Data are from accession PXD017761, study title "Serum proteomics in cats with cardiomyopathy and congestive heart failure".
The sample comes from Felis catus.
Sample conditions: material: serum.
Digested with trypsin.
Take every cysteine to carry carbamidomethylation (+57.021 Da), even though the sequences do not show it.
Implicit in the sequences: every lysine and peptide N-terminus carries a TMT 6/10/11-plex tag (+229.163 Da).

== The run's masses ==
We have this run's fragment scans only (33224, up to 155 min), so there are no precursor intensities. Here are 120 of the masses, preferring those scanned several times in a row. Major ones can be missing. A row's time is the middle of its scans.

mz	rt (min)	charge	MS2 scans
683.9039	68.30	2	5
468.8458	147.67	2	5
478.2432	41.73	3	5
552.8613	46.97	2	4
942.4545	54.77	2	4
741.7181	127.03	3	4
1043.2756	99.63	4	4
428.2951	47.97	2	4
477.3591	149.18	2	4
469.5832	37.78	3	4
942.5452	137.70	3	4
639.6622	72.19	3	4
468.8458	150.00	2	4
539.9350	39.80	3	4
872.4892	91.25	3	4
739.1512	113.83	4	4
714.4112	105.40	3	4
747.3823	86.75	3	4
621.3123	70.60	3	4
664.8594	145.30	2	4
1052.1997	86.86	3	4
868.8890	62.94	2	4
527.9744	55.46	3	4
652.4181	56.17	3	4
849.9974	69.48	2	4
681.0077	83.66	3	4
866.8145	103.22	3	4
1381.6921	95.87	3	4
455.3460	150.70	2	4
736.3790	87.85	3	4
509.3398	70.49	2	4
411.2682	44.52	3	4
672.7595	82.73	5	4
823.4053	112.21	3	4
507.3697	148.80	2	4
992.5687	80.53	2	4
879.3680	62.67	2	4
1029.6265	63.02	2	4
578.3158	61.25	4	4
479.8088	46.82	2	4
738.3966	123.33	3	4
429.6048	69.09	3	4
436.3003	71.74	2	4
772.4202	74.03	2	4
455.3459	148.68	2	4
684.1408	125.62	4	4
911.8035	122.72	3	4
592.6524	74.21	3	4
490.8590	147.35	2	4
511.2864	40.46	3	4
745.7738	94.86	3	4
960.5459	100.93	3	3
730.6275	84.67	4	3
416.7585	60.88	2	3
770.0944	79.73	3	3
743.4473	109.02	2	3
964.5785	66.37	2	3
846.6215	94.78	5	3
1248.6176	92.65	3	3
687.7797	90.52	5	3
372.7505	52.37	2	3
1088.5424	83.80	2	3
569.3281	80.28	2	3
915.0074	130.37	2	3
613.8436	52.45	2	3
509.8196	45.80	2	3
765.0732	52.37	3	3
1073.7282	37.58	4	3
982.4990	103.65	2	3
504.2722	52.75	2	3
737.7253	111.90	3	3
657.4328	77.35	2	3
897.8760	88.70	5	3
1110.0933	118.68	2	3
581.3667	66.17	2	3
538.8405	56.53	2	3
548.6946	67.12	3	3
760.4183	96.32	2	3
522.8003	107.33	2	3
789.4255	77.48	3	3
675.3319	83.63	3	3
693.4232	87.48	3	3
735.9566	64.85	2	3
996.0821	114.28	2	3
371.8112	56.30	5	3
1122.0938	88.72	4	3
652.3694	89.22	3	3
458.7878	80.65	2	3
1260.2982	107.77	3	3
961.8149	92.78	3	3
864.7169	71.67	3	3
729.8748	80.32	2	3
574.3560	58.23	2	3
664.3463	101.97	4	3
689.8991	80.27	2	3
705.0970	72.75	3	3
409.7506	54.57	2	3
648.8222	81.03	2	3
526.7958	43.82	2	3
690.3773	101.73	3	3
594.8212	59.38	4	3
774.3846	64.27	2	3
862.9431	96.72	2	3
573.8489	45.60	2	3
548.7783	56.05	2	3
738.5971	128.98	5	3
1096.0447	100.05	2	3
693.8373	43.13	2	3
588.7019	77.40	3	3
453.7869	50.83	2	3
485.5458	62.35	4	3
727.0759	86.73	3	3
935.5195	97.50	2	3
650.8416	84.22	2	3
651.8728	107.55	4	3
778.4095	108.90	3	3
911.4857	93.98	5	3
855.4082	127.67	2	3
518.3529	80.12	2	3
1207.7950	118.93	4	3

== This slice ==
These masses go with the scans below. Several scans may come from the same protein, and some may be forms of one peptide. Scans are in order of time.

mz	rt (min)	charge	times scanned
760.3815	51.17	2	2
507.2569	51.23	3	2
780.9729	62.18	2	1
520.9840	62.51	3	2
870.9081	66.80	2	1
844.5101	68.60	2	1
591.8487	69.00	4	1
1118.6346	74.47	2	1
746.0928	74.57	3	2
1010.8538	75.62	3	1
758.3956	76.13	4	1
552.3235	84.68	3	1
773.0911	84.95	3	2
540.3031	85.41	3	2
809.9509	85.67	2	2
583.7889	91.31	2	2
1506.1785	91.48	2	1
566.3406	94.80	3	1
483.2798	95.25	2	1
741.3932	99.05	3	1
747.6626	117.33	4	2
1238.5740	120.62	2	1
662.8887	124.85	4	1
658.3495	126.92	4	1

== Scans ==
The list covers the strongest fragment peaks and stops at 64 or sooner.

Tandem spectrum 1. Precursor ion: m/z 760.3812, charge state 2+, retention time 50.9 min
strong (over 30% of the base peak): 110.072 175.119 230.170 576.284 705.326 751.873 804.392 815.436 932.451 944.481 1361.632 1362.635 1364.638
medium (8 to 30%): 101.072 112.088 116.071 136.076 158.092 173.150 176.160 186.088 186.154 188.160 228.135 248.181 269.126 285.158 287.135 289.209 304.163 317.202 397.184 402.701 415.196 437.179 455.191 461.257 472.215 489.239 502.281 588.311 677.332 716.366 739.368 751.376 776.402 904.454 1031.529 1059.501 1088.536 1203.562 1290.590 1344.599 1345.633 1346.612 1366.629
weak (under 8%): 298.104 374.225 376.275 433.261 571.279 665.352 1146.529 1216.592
Annotated peaks: 175.119 -> y1 | 304.163 -> y2 | 489.239 -> y4 | 588.311 -> y5 | 716.366 -> y6 | 815.436 -> y7 | 944.481 -> y8 | 1059.501 -> y9 | 1146.529 -> y10 | 1203.562 -> y11 | 317.202 -> b1 | 374.225 -> b2 | 461.257 -> b3 | 576.284 -> b4 | 705.326 -> b5 | 804.392 -> b6 | 932.451 -> b7 | 1031.529 -> b8 | 1088.536 -> b9 | 1216.592 -> b10 | 1345.633 -> b11 | 158.092 -> y1-NH3 | 287.135 -> y2-NH3 | 415.196 -> y3-NH3 | 472.215 -> y4-NH3 | 571.279 -> y5-NH3 | 289.209 -> a1 | 433.261 -> a3 | 677.332 -> a5 | 776.402 -> a6 | 904.454 -> a7 | 751.376 -> precursor-H2O(2+) | 751.873 -> precursor-NH3(2+) | 186.088 -> GQ internal | 228.135 -> VQ internal | 285.158 -> QVG internal | 101.072 -> imm. Q | 112.088 -> imm. R-NH3 | 230.170 -> intact tag
Matches:
* SGSDEVQVGQER [high]
From: Complement C3 (C3, A0ABI8ASK7)

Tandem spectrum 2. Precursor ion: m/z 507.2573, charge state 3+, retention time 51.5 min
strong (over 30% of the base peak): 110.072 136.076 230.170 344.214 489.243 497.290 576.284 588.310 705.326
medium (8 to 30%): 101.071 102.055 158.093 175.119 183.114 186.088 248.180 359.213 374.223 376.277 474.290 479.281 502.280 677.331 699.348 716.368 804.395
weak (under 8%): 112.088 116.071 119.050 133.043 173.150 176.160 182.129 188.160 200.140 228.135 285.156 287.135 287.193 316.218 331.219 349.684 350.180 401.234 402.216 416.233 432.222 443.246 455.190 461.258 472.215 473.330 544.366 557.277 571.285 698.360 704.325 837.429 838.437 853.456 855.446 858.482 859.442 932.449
The same neutral mass as scan 1, in a different charge state. The peaks in common include that scan's b4, b5, b6, b7, y1, y4, y5 and y6.
Annotated peaks: 175.119 -> y1 | 432.222 -> y3 | 489.243 -> y4 | 588.310 -> y5 | 716.368 -> y6 | 374.223 -> b2 | 461.258 -> b3 | 576.284 -> b4 | 705.326 -> b5 | 804.395 -> b6 | 932.449 -> b7 | 158.093 -> y1-NH3 | 287.135 -> y2-NH3 | 472.215 -> y4-NH3 | 571.285 -> y5-NH3 | 698.360 -> y6-H2O | 699.348 -> y6-NH3 | 349.684 -> y6-H2O(2+) | 443.246 -> b3-H2O | 677.331 -> a5 | 186.088 -> GQ internal | 200.140 -> VQ-CO internal | 228.135 -> VQ internal | 285.156 -> QVG internal | 101.071 -> imm. Q | 102.055 -> imm. E | 112.088 -> imm. R-NH3 | 230.170 -> intact tag
Matches:
* SGSDEVQVGQER [high]
From: Complement C3 (C3, A0ABI8ASK7)

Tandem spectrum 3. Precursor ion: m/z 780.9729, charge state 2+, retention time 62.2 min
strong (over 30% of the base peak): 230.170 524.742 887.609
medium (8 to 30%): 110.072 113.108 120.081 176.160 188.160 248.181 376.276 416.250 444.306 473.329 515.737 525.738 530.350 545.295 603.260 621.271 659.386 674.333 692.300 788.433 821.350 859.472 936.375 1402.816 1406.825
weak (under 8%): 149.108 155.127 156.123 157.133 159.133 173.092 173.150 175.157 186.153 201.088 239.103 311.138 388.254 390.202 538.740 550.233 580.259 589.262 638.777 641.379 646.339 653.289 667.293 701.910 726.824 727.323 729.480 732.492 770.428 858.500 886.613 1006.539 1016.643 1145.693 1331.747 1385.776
Annotated peaks: 376.276 -> y1 | 887.609 -> y4 | 444.306 -> y4(2+) | 1016.643 -> y5 | 1145.693 -> y6 | 416.250 -> b1 | 545.295 -> b2 | 674.333 -> b3 | 388.254 -> a1 | 646.339 -> a3 | 230.170 -> intact tag
Matches:
* WEEPGKK [fairly high]
From: Complement C3 (C3, A0ABI8ASK7)

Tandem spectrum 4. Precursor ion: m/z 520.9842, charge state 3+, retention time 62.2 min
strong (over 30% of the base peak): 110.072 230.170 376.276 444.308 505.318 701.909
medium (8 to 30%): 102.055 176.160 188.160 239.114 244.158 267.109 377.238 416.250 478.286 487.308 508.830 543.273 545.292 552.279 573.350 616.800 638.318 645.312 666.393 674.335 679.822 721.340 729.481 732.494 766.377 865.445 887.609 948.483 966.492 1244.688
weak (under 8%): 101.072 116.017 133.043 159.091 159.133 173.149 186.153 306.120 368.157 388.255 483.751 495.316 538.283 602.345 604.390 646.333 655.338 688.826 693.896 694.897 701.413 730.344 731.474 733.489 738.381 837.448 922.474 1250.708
The same neutral mass as scan 3, in a different charge state and at about the same time. Shared peaks include that scan's b1, b2, b3, y1, y4 and y4(2+).
Annotated peaks: 376.276 -> y1 | 887.609 -> y4 | 444.308 -> y4(2+) | 508.830 -> y5(2+) | 573.350 -> y6(2+) | 416.250 -> b1 | 545.292 -> b2 | 674.335 -> b3 | 388.255 -> a1 | 102.055 -> imm. E | 159.091 -> imm. W | 230.170 -> intact tag
Matches:
* WEEPGKK [fairly high]
From: Complement C3 (C3, A0ABI8ASK7)
Apparently also in the isolation window: FTCQVTHEGSTVEK/4 at m/z 521.03, with 478.286 -> b2 | 505.318 -> y2 | 604.390 -> y3 | 638.318 -> b3 | 766.377 -> b4 | 865.445 -> b5 | 966.492 -> b6

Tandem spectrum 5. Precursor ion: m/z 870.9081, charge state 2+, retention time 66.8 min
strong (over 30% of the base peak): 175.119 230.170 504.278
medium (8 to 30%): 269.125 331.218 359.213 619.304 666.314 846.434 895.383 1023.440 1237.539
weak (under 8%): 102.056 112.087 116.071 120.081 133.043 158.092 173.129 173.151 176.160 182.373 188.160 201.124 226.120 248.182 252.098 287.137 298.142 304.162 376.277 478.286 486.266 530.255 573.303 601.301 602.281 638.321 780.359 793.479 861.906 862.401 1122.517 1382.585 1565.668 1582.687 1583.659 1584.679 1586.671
Annotated peaks: 175.119 -> y1 | 304.162 -> y2 | 504.278 -> y4 | 619.304 -> y5 | 846.434 -> y7 | 359.213 -> b1 | 666.314 -> b3 | 780.359 -> b4 | 895.383 -> b5 | 1023.440 -> b6 | 1122.517 -> b7 | 1237.539 -> b8 | 158.092 -> y1-NH3 | 287.137 -> y2-NH3 | 486.266 -> y4-H2O | 601.301 -> y5-H2O | 602.281 -> y5-NH3 | 331.218 -> a1 | 478.286 -> a2 | 638.321 -> a3 | 861.906 -> precursor-H2O(2+) | 862.401 -> precursor-NH3(2+) | 173.129 -> SL-CO internal | 201.124 -> SL internal | 102.056 -> imm. E | 112.087 -> imm. R-NH3 | 120.081 -> imm. F | 133.043 -> imm. C(cam) | 230.170 -> intact tag
Matches:
* EFCNDQVN[+0.9840]SLER [high]
From: Complement C3 (C3, A0ABI8ASK7)

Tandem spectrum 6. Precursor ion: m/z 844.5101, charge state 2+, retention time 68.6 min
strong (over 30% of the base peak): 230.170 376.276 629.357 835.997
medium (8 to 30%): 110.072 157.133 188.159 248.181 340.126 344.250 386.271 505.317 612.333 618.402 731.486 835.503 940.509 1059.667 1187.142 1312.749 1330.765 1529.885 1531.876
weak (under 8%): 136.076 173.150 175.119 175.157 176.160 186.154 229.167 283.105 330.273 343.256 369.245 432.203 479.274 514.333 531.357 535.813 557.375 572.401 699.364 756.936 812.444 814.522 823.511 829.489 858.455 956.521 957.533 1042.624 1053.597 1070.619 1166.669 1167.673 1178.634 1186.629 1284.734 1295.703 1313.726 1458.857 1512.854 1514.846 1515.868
Annotated peaks: 376.276 -> y1 | 505.317 -> y2 | 618.402 -> y3 | 731.486 -> y4 | 1059.667 -> y7 | 386.271 -> b1 | 514.333 -> b2 | 629.357 -> b3 | 829.489 -> b5 | 957.533 -> b6 | 479.274 -> b6(2+) | 1070.619 -> b7 | 535.813 -> b7(2+) | 1312.749 -> b9 | 1042.624 -> y7-NH3 | 1284.734 -> y9-H2O | 612.333 -> b3-NH3 | 699.364 -> b4-NH3 | 812.444 -> b5-NH3 | 940.509 -> b6-NH3 | 1053.597 -> b7-NH3 | 1166.669 -> b8-NH3 | 1295.703 -> b9-NH3 | 835.503 -> precursor-H2O(2+) | 835.997 -> precursor-NH3(2+) | 230.170 -> intact tag | 1167.673 -> b8-NH3 iso1
Matches:
* RQDSLQLIEK [high]
From: Complement C3 (C3, A0ABI8ASK7)

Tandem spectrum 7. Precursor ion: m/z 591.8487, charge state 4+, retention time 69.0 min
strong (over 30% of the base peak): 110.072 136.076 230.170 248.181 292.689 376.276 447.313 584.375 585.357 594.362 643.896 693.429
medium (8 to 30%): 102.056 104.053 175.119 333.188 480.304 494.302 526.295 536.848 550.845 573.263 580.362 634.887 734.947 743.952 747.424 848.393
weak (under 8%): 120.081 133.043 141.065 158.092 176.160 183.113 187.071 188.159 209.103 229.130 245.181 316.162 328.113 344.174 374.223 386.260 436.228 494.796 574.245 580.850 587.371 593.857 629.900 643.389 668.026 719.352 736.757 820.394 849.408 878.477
Annotated peaks: 376.276 -> y1 | 447.313 -> y2 | 584.375 -> y3 | 292.689 -> y3(2+) | 374.223 -> y4(2+) | 878.477 -> y5 | 494.302 -> b6(2+) | 550.845 -> b7(2+) | 594.362 -> b8(2+) | 643.896 -> b9(2+) | 693.429 -> b10(2+) | 743.952 -> b11(2+) | 585.357 -> b8-H2O(2+) | 634.887 -> b9-H2O(2+) | 734.947 -> b11-H2O(2+) | 209.103 -> HA internal | 104.053 -> imm. M | 110.072 -> imm. H | 136.076 -> imm. Y | 230.170 -> intact tag
Matches:
* GKGQGTLSVVTMYHAK [high]
From: Complement C3 (C3, A0ABI8ASK7)

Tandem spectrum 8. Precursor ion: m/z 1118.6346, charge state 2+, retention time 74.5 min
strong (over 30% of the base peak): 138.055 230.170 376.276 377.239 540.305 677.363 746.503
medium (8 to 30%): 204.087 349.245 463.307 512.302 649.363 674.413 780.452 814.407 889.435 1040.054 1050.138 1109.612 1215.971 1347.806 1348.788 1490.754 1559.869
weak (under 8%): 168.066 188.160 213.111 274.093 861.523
Annotated peaks: 376.276 -> y1 | 463.307 -> y2 | 746.503 -> y5 | 861.523 -> y6 | 1347.806 -> y8 | 674.413 -> y8(2+) | 780.452 -> y10(2+) | 377.239 -> b1 | 540.305 -> b2 | 677.363 -> b3 | 889.435 -> b5 | 1490.754 -> b8 | 349.245 -> a1 | 512.302 -> a2 | 649.363 -> a3 | 1109.612 -> precursor-H2O(2+) | 230.170 -> intact tag
Matches:
* FYHPDKEDGLLSK [high]
From: Complement C3 (C3, A0ABI8ASK7)

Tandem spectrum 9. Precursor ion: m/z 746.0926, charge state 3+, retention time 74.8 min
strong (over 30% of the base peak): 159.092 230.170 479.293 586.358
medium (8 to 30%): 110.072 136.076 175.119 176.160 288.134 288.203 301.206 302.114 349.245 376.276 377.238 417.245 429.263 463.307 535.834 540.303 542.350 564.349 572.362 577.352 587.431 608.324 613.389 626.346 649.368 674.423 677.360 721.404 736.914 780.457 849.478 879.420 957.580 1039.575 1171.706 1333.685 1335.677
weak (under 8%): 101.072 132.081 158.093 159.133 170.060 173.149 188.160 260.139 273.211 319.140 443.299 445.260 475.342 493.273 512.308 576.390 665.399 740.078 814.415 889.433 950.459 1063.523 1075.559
The same neutral mass as scan 8, at another charge and at about the same time. The peaks in common include scan 8's b1, b2, b3, b5, y1, y2, y8(2+) and y10(2+).
Annotated peaks: 376.276 -> y1 | 463.307 -> y2 | 576.390 -> y3 | 674.423 -> y8(2+) | 780.457 -> y10(2+) | 377.238 -> b1 | 540.303 -> b2 | 677.360 -> b3 | 889.433 -> b5 | 349.245 -> a1 | 512.308 -> a2 | 649.368 -> a3 | 740.078 -> precursor-H2O(3+) | 814.415 -> PDKED internal | 110.072 -> imm. H | 136.076 -> imm. Y | 230.170 -> intact tag
Matches:
* FYHPDKEDGLLSK [high]
From: Complement C3 (C3, A0ABI8ASK7)

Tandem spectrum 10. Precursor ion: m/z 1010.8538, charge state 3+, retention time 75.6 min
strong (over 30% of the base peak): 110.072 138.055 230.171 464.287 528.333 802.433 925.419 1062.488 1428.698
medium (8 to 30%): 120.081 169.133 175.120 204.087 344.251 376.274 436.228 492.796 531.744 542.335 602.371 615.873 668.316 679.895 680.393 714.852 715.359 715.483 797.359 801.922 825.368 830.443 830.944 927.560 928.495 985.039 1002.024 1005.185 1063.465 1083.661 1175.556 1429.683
Annotated peaks: 175.120 -> y1 | 436.228 -> y4 | 668.316 -> y6 | 797.359 -> y7 | 925.419 -> y8 | 1062.488 -> y9 | 531.744 -> y9(2+) | 1175.556 -> y10 | 1428.698 -> y13 | 714.852 -> y13(2+) | 715.483 -> b2 | 927.560 -> b4 | 464.287 -> b4(2+) | 492.796 -> b5(2+) | 1083.661 -> b6 | 542.335 -> b6(2+) | 615.873 -> b7(2+) | 679.895 -> b8(2+) | 801.922 -> b10(2+) | 830.443 -> b11(2+) | 928.495 -> b13(2+) | 985.039 -> b14(2+) | 1005.185 -> precursor-NH3(3+) | 110.072 -> imm. H | 120.081 -> imm. F | 230.171 -> intact tag | 680.393 -> b8(2+) iso1 | 715.359 -> y13(2+) iso1 | 830.944 -> b11(2+) iso1
Matches:
* QKPDGVFQEDGPVIHQEMTGGFR [high]
From: Complement C3 (C3, A0ABI8ASK7)

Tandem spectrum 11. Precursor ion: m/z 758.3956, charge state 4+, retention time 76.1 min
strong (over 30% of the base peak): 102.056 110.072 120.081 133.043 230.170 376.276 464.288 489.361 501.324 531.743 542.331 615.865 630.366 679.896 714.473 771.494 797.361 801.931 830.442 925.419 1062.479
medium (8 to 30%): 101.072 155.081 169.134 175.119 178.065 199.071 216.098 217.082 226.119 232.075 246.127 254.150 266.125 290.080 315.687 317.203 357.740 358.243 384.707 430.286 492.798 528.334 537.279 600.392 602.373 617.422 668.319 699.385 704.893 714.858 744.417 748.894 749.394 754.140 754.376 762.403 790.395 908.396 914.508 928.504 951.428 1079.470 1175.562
Same neutral mass as scan 10, in a different charge state. Recurring here: scan 10's y1, y6, y7, y8, y9, y9(2+), y10 and y13(2+).
Annotated peaks: 175.119 -> y1 | 537.279 -> y5 | 668.319 -> y6 | 797.361 -> y7 | 925.419 -> y8 | 1062.479 -> y9 | 531.743 -> y9(2+) | 1175.562 -> y10 | 714.858 -> y13(2+) | 464.288 -> b4(2+) | 492.798 -> b5(2+) | 542.331 -> b6(2+) | 615.865 -> b7(2+) | 679.896 -> b8(2+) | 744.417 -> b9(2+) | 801.931 -> b10(2+) | 830.442 -> b11(2+) | 928.504 -> b13(2+) | 908.396 -> y8-NH3 | 754.140 -> precursor-NH3(4+) | 155.081 -> GP internal | 216.098 -> TGG internal | 254.150 -> GPV internal | 266.125 -> HQ internal | 101.072 -> imm. Q | 102.056 -> imm. E | 110.072 -> imm. H | 120.081 -> imm. F | 230.170 -> intact tag
Matches:
* QKPDGVFQEDGPVIHQEMTGGFR [high]
From: Complement C3 (C3, A0ABI8ASK7)
Apparently also in the isolation window: SLAECCESEDSAACINTQGPQLK/4 at m/z 757.36, with 376.276 -> y1 | 430.286 -> b2 | 489.361 -> y2 | 501.324 -> b3 | 617.422 -> y3 | 630.366 -> b4 | 714.473 -> y4 | 771.494 -> y5 | 790.395 -> b5 | 1079.470 -> b7

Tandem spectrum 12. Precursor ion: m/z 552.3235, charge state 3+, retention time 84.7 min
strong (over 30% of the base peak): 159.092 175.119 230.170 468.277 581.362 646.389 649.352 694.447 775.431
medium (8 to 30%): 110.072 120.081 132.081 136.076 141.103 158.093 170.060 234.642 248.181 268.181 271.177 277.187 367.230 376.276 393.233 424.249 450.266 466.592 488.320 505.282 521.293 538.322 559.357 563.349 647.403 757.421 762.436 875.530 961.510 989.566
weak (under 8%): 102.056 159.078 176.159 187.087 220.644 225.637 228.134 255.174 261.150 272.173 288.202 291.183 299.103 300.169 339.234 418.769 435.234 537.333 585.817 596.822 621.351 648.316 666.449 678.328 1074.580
Annotated peaks: 175.119 -> y1 | 288.202 -> y2 | 488.320 -> y4 | 559.357 -> y5 | 646.389 -> y6 | 775.431 -> y7 | 961.510 -> y8 | 367.230 -> b1 | 468.277 -> b2 | 234.642 -> b2(2+) | 581.362 -> b3 | 291.183 -> b3(2+) | 694.447 -> b4 | 505.282 -> b6(2+) | 158.093 -> y1-NH3 | 271.177 -> y2-NH3 | 757.421 -> y7-H2O | 450.266 -> b2-H2O | 225.637 -> b2-H2O(2+) | 563.349 -> b3-H2O | 339.234 -> a1 | 666.449 -> a4 | 159.078 -> SA internal | 300.169 -> LW internal | 102.056 -> imm. E | 110.072 -> imm. H | 159.092 -> imm. W | 230.170 -> intact tag
Matches:
* HTILWESASLLR [high]
From: Complement C3 (C3, A0ABI8ASK7)

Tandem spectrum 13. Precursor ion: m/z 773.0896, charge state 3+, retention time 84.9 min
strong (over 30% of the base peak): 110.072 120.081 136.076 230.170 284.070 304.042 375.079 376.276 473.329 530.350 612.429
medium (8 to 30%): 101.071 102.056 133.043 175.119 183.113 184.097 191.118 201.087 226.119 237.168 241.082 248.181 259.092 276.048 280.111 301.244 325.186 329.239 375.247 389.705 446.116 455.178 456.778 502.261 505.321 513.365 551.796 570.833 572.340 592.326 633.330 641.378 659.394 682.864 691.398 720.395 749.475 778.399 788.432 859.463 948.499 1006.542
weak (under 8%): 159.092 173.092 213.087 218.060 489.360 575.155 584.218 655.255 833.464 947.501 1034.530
Annotated peaks: 376.276 -> y1 | 505.321 -> y2 | 691.398 -> y3 | 948.499 -> y5 | 329.239 -> b1 | 513.365 -> b3 | 612.429 -> b4 | 375.247 -> b5(2+) | 456.778 -> b6(2+) | 570.833 -> b8(2+) | 301.244 -> a1 | 101.071 -> imm. Q | 102.056 -> imm. E | 110.072 -> imm. H | 136.076 -> imm. Y | 159.092 -> imm. W | 230.170 -> intact tag
Matches:
* VIAVHYLDQTEQWEK [high]
From: Complement C3 (C3, A0ABI8ASK7)

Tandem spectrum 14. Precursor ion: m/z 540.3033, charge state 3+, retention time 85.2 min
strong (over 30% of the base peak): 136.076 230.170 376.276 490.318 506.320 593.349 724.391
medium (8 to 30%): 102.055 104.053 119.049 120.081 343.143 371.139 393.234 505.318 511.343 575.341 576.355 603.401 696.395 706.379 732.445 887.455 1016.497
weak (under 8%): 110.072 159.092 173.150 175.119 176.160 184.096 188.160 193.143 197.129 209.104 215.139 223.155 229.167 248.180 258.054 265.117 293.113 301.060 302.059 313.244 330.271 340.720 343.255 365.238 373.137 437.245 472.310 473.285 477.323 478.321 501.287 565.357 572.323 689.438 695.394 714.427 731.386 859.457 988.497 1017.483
Annotated peaks: 376.276 -> y1 | 490.318 -> y2 | 603.401 -> y3 | 732.445 -> y4 | 393.234 -> b1 | 506.320 -> b2 | 593.349 -> b3 | 724.391 -> b4 | 887.455 -> b5 | 1016.497 -> b6 | 472.310 -> y2-H2O | 575.341 -> b3-H2O | 706.379 -> b4-H2O | 365.238 -> a1 | 478.321 -> a2 | 565.357 -> a3 | 696.395 -> a4 | 859.457 -> a5 | 988.497 -> a6 | 265.117 -> YE-CO internal | 293.113 -> YE internal | 102.055 -> imm. E | 104.053 -> imm. M | 136.076 -> imm. Y | 230.170 -> intact tag
Matches:
* YISMYELNK [high]
From: Complement C3 (C3, A0ABI8ASK7)

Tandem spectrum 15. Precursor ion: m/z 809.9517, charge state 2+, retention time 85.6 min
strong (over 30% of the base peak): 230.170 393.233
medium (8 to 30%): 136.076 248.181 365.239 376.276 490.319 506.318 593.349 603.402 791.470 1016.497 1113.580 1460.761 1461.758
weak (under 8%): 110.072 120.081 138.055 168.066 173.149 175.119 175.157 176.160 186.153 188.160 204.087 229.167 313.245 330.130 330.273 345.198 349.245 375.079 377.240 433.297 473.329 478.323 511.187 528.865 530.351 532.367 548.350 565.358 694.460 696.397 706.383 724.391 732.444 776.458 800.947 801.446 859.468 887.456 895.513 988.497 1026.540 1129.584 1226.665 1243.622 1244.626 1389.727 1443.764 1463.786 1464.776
Same neutral mass as scan 14, at another charge and at about the same time. Recurring here: scan 14's b3, b4, b5, b6, y1, y2, y3 and y4.
Annotated peaks: 376.276 -> y1 | 490.319 -> y2 | 603.402 -> y3 | 732.444 -> y4 | 895.513 -> y5 | 1026.540 -> y6 | 1113.580 -> y7 | 1226.665 -> y8 | 393.233 -> b1 | 506.318 -> b2 | 593.349 -> b3 | 724.391 -> b4 | 887.456 -> b5 | 1016.497 -> b6 | 1129.584 -> b7 | 1243.622 -> b8 | 706.383 -> b4-H2O | 365.239 -> a1 | 478.323 -> a2 | 565.358 -> a3 | 696.397 -> a4 | 988.497 -> a6 | 800.947 -> precursor-H2O(2+) | 511.187 -> SMYE internal | 136.076 -> imm. Y | 230.170 -> intact tag | 801.446 -> precursor-H2O(2+) iso1 | 1244.626 -> b8 iso1
Matches:
* YISMYELNK [high]
From: Complement C3 (C3, A0ABI8ASK7)

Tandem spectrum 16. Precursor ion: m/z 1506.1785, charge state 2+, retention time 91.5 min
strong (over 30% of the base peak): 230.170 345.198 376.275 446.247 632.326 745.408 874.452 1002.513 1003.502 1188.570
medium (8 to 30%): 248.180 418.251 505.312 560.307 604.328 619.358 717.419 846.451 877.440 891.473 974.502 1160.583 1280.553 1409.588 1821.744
Annotated peaks: 376.275 -> y1 | 505.312 -> y2 | 619.358 -> y3 | 877.440 -> y5 | 1280.553 -> y8 | 1409.588 -> y9 | 1821.744 -> y13 | 345.198 -> b1 | 446.247 -> b2 | 632.326 -> b3 | 745.408 -> b4 | 874.452 -> b5 | 1002.513 -> b6 | 1188.570 -> b7 | 418.251 -> a2 | 604.328 -> a3 | 846.451 -> a5 | 1160.583 -> a7 | 230.170 -> intact tag
Matches:
* DTWLEQWPEADECQDEENEK via the M+2 peak [high]
From: Complement C3 (C3, A0ABI8ASK7)

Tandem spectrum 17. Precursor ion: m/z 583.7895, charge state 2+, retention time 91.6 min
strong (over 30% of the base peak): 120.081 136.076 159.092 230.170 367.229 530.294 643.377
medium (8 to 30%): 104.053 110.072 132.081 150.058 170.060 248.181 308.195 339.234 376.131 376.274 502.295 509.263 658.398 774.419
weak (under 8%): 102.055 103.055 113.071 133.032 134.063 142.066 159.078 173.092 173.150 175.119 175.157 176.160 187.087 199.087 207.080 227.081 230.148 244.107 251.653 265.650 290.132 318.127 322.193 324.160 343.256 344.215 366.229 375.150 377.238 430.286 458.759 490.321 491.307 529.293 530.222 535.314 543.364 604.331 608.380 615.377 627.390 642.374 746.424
Annotated peaks: 150.058 -> y1 | 207.080 -> y2 | 367.229 -> b1 | 530.294 -> b2 | 643.377 -> b3 | 774.419 -> b4 | 509.263 -> b6(2+) | 375.150 -> y3-H2O | 339.234 -> a1 | 502.295 -> a2 | 615.377 -> a3 | 746.424 -> a4 | 244.107 -> WG internal | 290.132 -> MW-CO internal | 318.127 -> MW internal | 104.053 -> imm. M | 110.072 -> imm. H | 136.076 -> imm. Y | 159.092 -> imm. W | 230.170 -> intact tag
Matches:
* HYLMWGM [high]
From: Complement C3 (C3, A0ABI8ASK7)

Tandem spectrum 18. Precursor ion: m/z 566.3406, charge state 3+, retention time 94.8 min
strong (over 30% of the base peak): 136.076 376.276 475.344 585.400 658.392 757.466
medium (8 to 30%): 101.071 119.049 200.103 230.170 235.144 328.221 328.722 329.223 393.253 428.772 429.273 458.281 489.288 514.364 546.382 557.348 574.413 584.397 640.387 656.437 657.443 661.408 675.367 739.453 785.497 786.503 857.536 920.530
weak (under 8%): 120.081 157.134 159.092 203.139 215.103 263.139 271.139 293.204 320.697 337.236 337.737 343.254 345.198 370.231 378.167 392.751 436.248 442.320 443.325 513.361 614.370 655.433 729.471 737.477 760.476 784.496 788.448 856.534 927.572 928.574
Annotated peaks: 376.276 -> y1 | 475.344 -> y2 | 574.413 -> y3 | 737.477 -> y4 | 489.288 -> b3 | 675.367 -> b4 | 788.448 -> b5 | 370.231 -> b2-H2O | 136.076 -> imm. Y | 159.092 -> imm. W | 230.170 -> intact tag
Matches:
* ASTWLTAYVVK [high]
From: Complement C3 (C3, A0ABI8ASK7)

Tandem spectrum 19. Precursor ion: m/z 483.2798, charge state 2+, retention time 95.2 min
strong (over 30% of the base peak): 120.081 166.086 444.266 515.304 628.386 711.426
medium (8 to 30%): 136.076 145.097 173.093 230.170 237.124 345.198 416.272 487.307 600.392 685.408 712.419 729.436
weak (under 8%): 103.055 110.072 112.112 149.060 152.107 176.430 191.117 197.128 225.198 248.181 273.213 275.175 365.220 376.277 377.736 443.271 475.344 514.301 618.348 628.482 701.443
Annotated peaks: 166.086 -> y1 | 237.124 -> y2 | 345.198 -> b1 | 444.266 -> b2 | 515.304 -> b3 | 628.386 -> b4 | 729.436 -> b5 | 711.426 -> b5-H2O | 416.272 -> a2 | 487.307 -> a3 | 600.392 -> a4 | 701.443 -> a5 | 145.097 -> TA-CO internal | 173.093 -> TA internal | 120.081 -> imm. F | 230.170 -> intact tag
Matches:
* DVALTAF [high]
From: Complement C3 (C3, A0ABI8ASK7)

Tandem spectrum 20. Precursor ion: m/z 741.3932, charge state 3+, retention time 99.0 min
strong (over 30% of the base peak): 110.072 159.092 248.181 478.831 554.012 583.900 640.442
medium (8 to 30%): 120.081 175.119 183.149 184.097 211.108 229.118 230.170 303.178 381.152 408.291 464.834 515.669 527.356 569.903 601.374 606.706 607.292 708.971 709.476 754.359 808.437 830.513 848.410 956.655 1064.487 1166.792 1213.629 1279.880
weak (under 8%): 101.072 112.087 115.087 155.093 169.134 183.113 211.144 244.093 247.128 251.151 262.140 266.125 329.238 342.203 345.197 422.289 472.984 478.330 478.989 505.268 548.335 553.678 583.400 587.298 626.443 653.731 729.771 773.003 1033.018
Annotated peaks: 175.119 -> y1 | 303.178 -> y2 | 1213.629 -> y10 | 808.437 -> y13(2+) | 345.197 -> b1 | 607.292 -> b3 | 754.359 -> b4 | 505.268 -> b6(2+) | 101.072 -> imm. Q | 112.087 -> imm. R-NH3 | 120.081 -> imm. F | 159.092 -> imm. W | 230.170 -> intact tag
Matches:
* DFDFVRPVATWLNEQR [fairly high]
From: Complement C3 (C3, A0ABI8ASK7)

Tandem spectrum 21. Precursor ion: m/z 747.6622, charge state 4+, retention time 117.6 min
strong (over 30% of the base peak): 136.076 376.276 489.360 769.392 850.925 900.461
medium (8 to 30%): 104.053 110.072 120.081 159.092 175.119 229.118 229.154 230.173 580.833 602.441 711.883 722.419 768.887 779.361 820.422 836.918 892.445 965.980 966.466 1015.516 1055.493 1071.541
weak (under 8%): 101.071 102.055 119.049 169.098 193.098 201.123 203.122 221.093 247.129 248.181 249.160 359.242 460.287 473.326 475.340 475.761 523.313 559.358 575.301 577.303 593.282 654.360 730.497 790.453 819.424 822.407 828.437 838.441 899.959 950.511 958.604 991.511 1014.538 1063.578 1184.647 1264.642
Annotated peaks: 376.276 -> y1 | 489.360 -> y2 | 602.441 -> y3 | 730.497 -> y4 | 958.604 -> y6 | 523.313 -> b5(2+) | 580.833 -> b6(2+) | 654.360 -> b7(2+) | 711.883 -> b8(2+) | 769.392 -> b9(2+) | 850.925 -> b10(2+) | 900.461 -> b11(2+) | 965.980 -> b12(2+) | 1015.516 -> b13(2+) | 1071.541 -> y16-NH3(2+) | 201.123 -> LS internal | 229.118 -> VE internal | 101.071 -> imm. Q | 102.055 -> imm. E | 104.053 -> imm. M | 120.081 -> imm. F | 136.076 -> imm. Y
Matches:
* KELSEDFDDYVMVVEQIIK [high]
From: Complement C3 (C3, A0ABI8ASK7)
Apparently also in the isolation window: M[+15.9949]DTWLYLGYEYVTALR/3 at m/z 747.05, with 175.119 -> y1 | 359.242 -> y3 | 460.287 -> y4 | 559.358 -> y5 | 593.282 -> b3 | 722.419 -> y6 | 779.361 -> b4 | 892.445 -> b5

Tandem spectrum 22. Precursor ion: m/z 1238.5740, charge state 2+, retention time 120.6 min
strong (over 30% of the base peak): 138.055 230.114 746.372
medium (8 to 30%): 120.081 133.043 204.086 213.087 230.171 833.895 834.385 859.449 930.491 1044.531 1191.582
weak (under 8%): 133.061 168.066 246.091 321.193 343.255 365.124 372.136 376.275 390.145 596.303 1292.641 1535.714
Annotated peaks: 133.061 -> y1 | 230.114 -> y2 | 390.145 -> y3 | 343.255 -> b1 | 746.372 -> b4 | 859.449 -> b5 | 930.491 -> b6 | 1044.531 -> b7 | 1191.582 -> b8 | 1292.641 -> b9 | 1535.714 -> b11 | 213.087 -> y2-NH3 | 372.136 -> y3-H2O | 120.081 -> imm. F | 133.043 -> imm. C(cam) | 230.171 -> intact tag
Matches:
* LCQDLANFTENM[+15.9949]VVFGCPN via the M+2 peak [fairly high]
From: Complement C3 (C3, A0ABI8ASK7)

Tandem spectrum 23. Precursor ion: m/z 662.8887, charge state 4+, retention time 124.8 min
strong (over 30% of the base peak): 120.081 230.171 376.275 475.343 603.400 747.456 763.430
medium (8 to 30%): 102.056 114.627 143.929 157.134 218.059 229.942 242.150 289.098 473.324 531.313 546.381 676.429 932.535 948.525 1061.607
Annotated peaks: 376.275 -> y1 | 475.343 -> y2 | 546.381 -> y3 | 603.400 -> y4 | 763.430 -> y5 | 747.456 -> b5 | 932.535 -> b7 | 218.059 -> CG internal | 289.098 -> CGA internal | 120.081 -> imm. F | 230.171 -> intact tag
Matches:
* VFSLAANLIAIN[+0.9840]SQVLCGAVK via the M+1 peak [medium]
* VFSLAANLIAINSQ[+0.9840]VLCGAVK via the M+1 peak [very low]
From: Complement C3 (C3, A0ABI8ASK7)

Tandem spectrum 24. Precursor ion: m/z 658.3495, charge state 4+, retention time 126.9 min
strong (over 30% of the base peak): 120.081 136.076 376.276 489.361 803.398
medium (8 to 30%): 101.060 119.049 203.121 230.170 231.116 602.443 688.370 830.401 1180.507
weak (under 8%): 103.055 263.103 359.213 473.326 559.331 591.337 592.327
Compared with scan 21, this peptide measures about 357.25 Da lighter. Recurring here: that scan's y1, y2 and y3.
Annotated peaks: 376.276 -> y1 | 489.361 -> y2 | 602.443 -> y3 | 359.213 -> b1 | 559.331 -> b3 | 688.370 -> b4 | 803.398 -> b5 | 203.121 -> VM-CO internal | 231.116 -> VM internal | 263.103 -> DF internal | 120.081 -> imm. F | 136.076 -> imm. Y | 230.170 -> intact tag
Matches:
* ELSEDFDDYVMVVEQIIK [fairly high]
From: Complement C3 (C3, A0ABI8ASK7)

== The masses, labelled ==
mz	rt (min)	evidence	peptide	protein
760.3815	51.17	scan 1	SGSDEVQVGQER	Complement C3 (A0ABI8ASK7)
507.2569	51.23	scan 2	SGSDEVQVGQER	Complement C3 (A0ABI8ASK7)
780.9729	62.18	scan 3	WEEPGKK	Complement C3 (A0ABI8ASK7)
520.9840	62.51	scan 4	WEEPGKK	Complement C3 (A0ABI8ASK7)
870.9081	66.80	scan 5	EFCNDQVN[+0.9840]SLER	Complement C3 (A0ABI8ASK7)
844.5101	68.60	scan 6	RQDSLQLIEK	Complement C3 (A0ABI8ASK7)
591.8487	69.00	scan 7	GKGQGTLSVVTMYHAK	Complement C3 (A0ABI8ASK7)
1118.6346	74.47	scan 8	FYHPDKEDGLLSK	Complement C3 (A0ABI8ASK7)
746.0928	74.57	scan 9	FYHPDKEDGLLSK	Complement C3 (A0ABI8ASK7)
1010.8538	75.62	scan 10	QKPDGVFQEDGPVIHQEMTGGFR	Complement C3 (A0ABI8ASK7)
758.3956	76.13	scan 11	QKPDGVFQEDGPVIHQEMTGGFR	Complement C3 (A0ABI8ASK7)
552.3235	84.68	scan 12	HTILWESASLLR	Complement C3 (A0ABI8ASK7)
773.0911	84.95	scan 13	VIAVHYLDQTEQWEK	Complement C3 (A0ABI8ASK7)
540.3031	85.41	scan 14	YISMYELNK	Complement C3 (A0ABI8ASK7)
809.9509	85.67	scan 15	YISMYELNK	Complement C3 (A0ABI8ASK7)
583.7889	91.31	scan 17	HYLMWGM	Complement C3 (A0ABI8ASK7)
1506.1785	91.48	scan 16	DTWLEQWPEADECQDEENEK via the M+2 peak	Complement C3 (A0ABI8ASK7)
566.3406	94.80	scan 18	ASTWLTAYVVK	Complement C3 (A0ABI8ASK7)
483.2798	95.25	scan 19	DVALTAF	Complement C3 (A0ABI8ASK7)
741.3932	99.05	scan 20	DFDFVRPVATWLNEQR	Complement C3 (A0ABI8ASK7)
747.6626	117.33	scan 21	KELSEDFDDYVMVVEQIIK	Complement C3 (A0ABI8ASK7)
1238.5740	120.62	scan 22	LCQDLANFTENM[+15.9949]VVFGCPN via the M+2 peak	Complement C3 (A0ABI8ASK7)
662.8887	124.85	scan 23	VFSLAANLIAIN[+0.9840]SQVLCGAVK via the M+1 peak (uncertain)	Complement C3 (A0ABI8ASK7)
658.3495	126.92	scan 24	ELSEDFDDYVMVVEQIIK	Complement C3 (A0ABI8ASK7)

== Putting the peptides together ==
- Scans 1, 2, 3, 4, 5, 6, 7, 8, 9, 10, 11, 12, 13, 14, 15, 16, 17, 18, 19, 20, 21, 22, 23 and 24: 19 peptides of Complement C3 (C3, A0ABI8ASK7). These scans cover residues 1023-1037, 1043-1052, 1075-1106, 1113-1135, 1141-1147, 1157-1168, 1221-1227, 1246-1261, 1387-1398, 1414-1429, 1506-1514, 1570-1582, 1630-1660, 1679-1685 and 1703-1741 of its 1741 residues.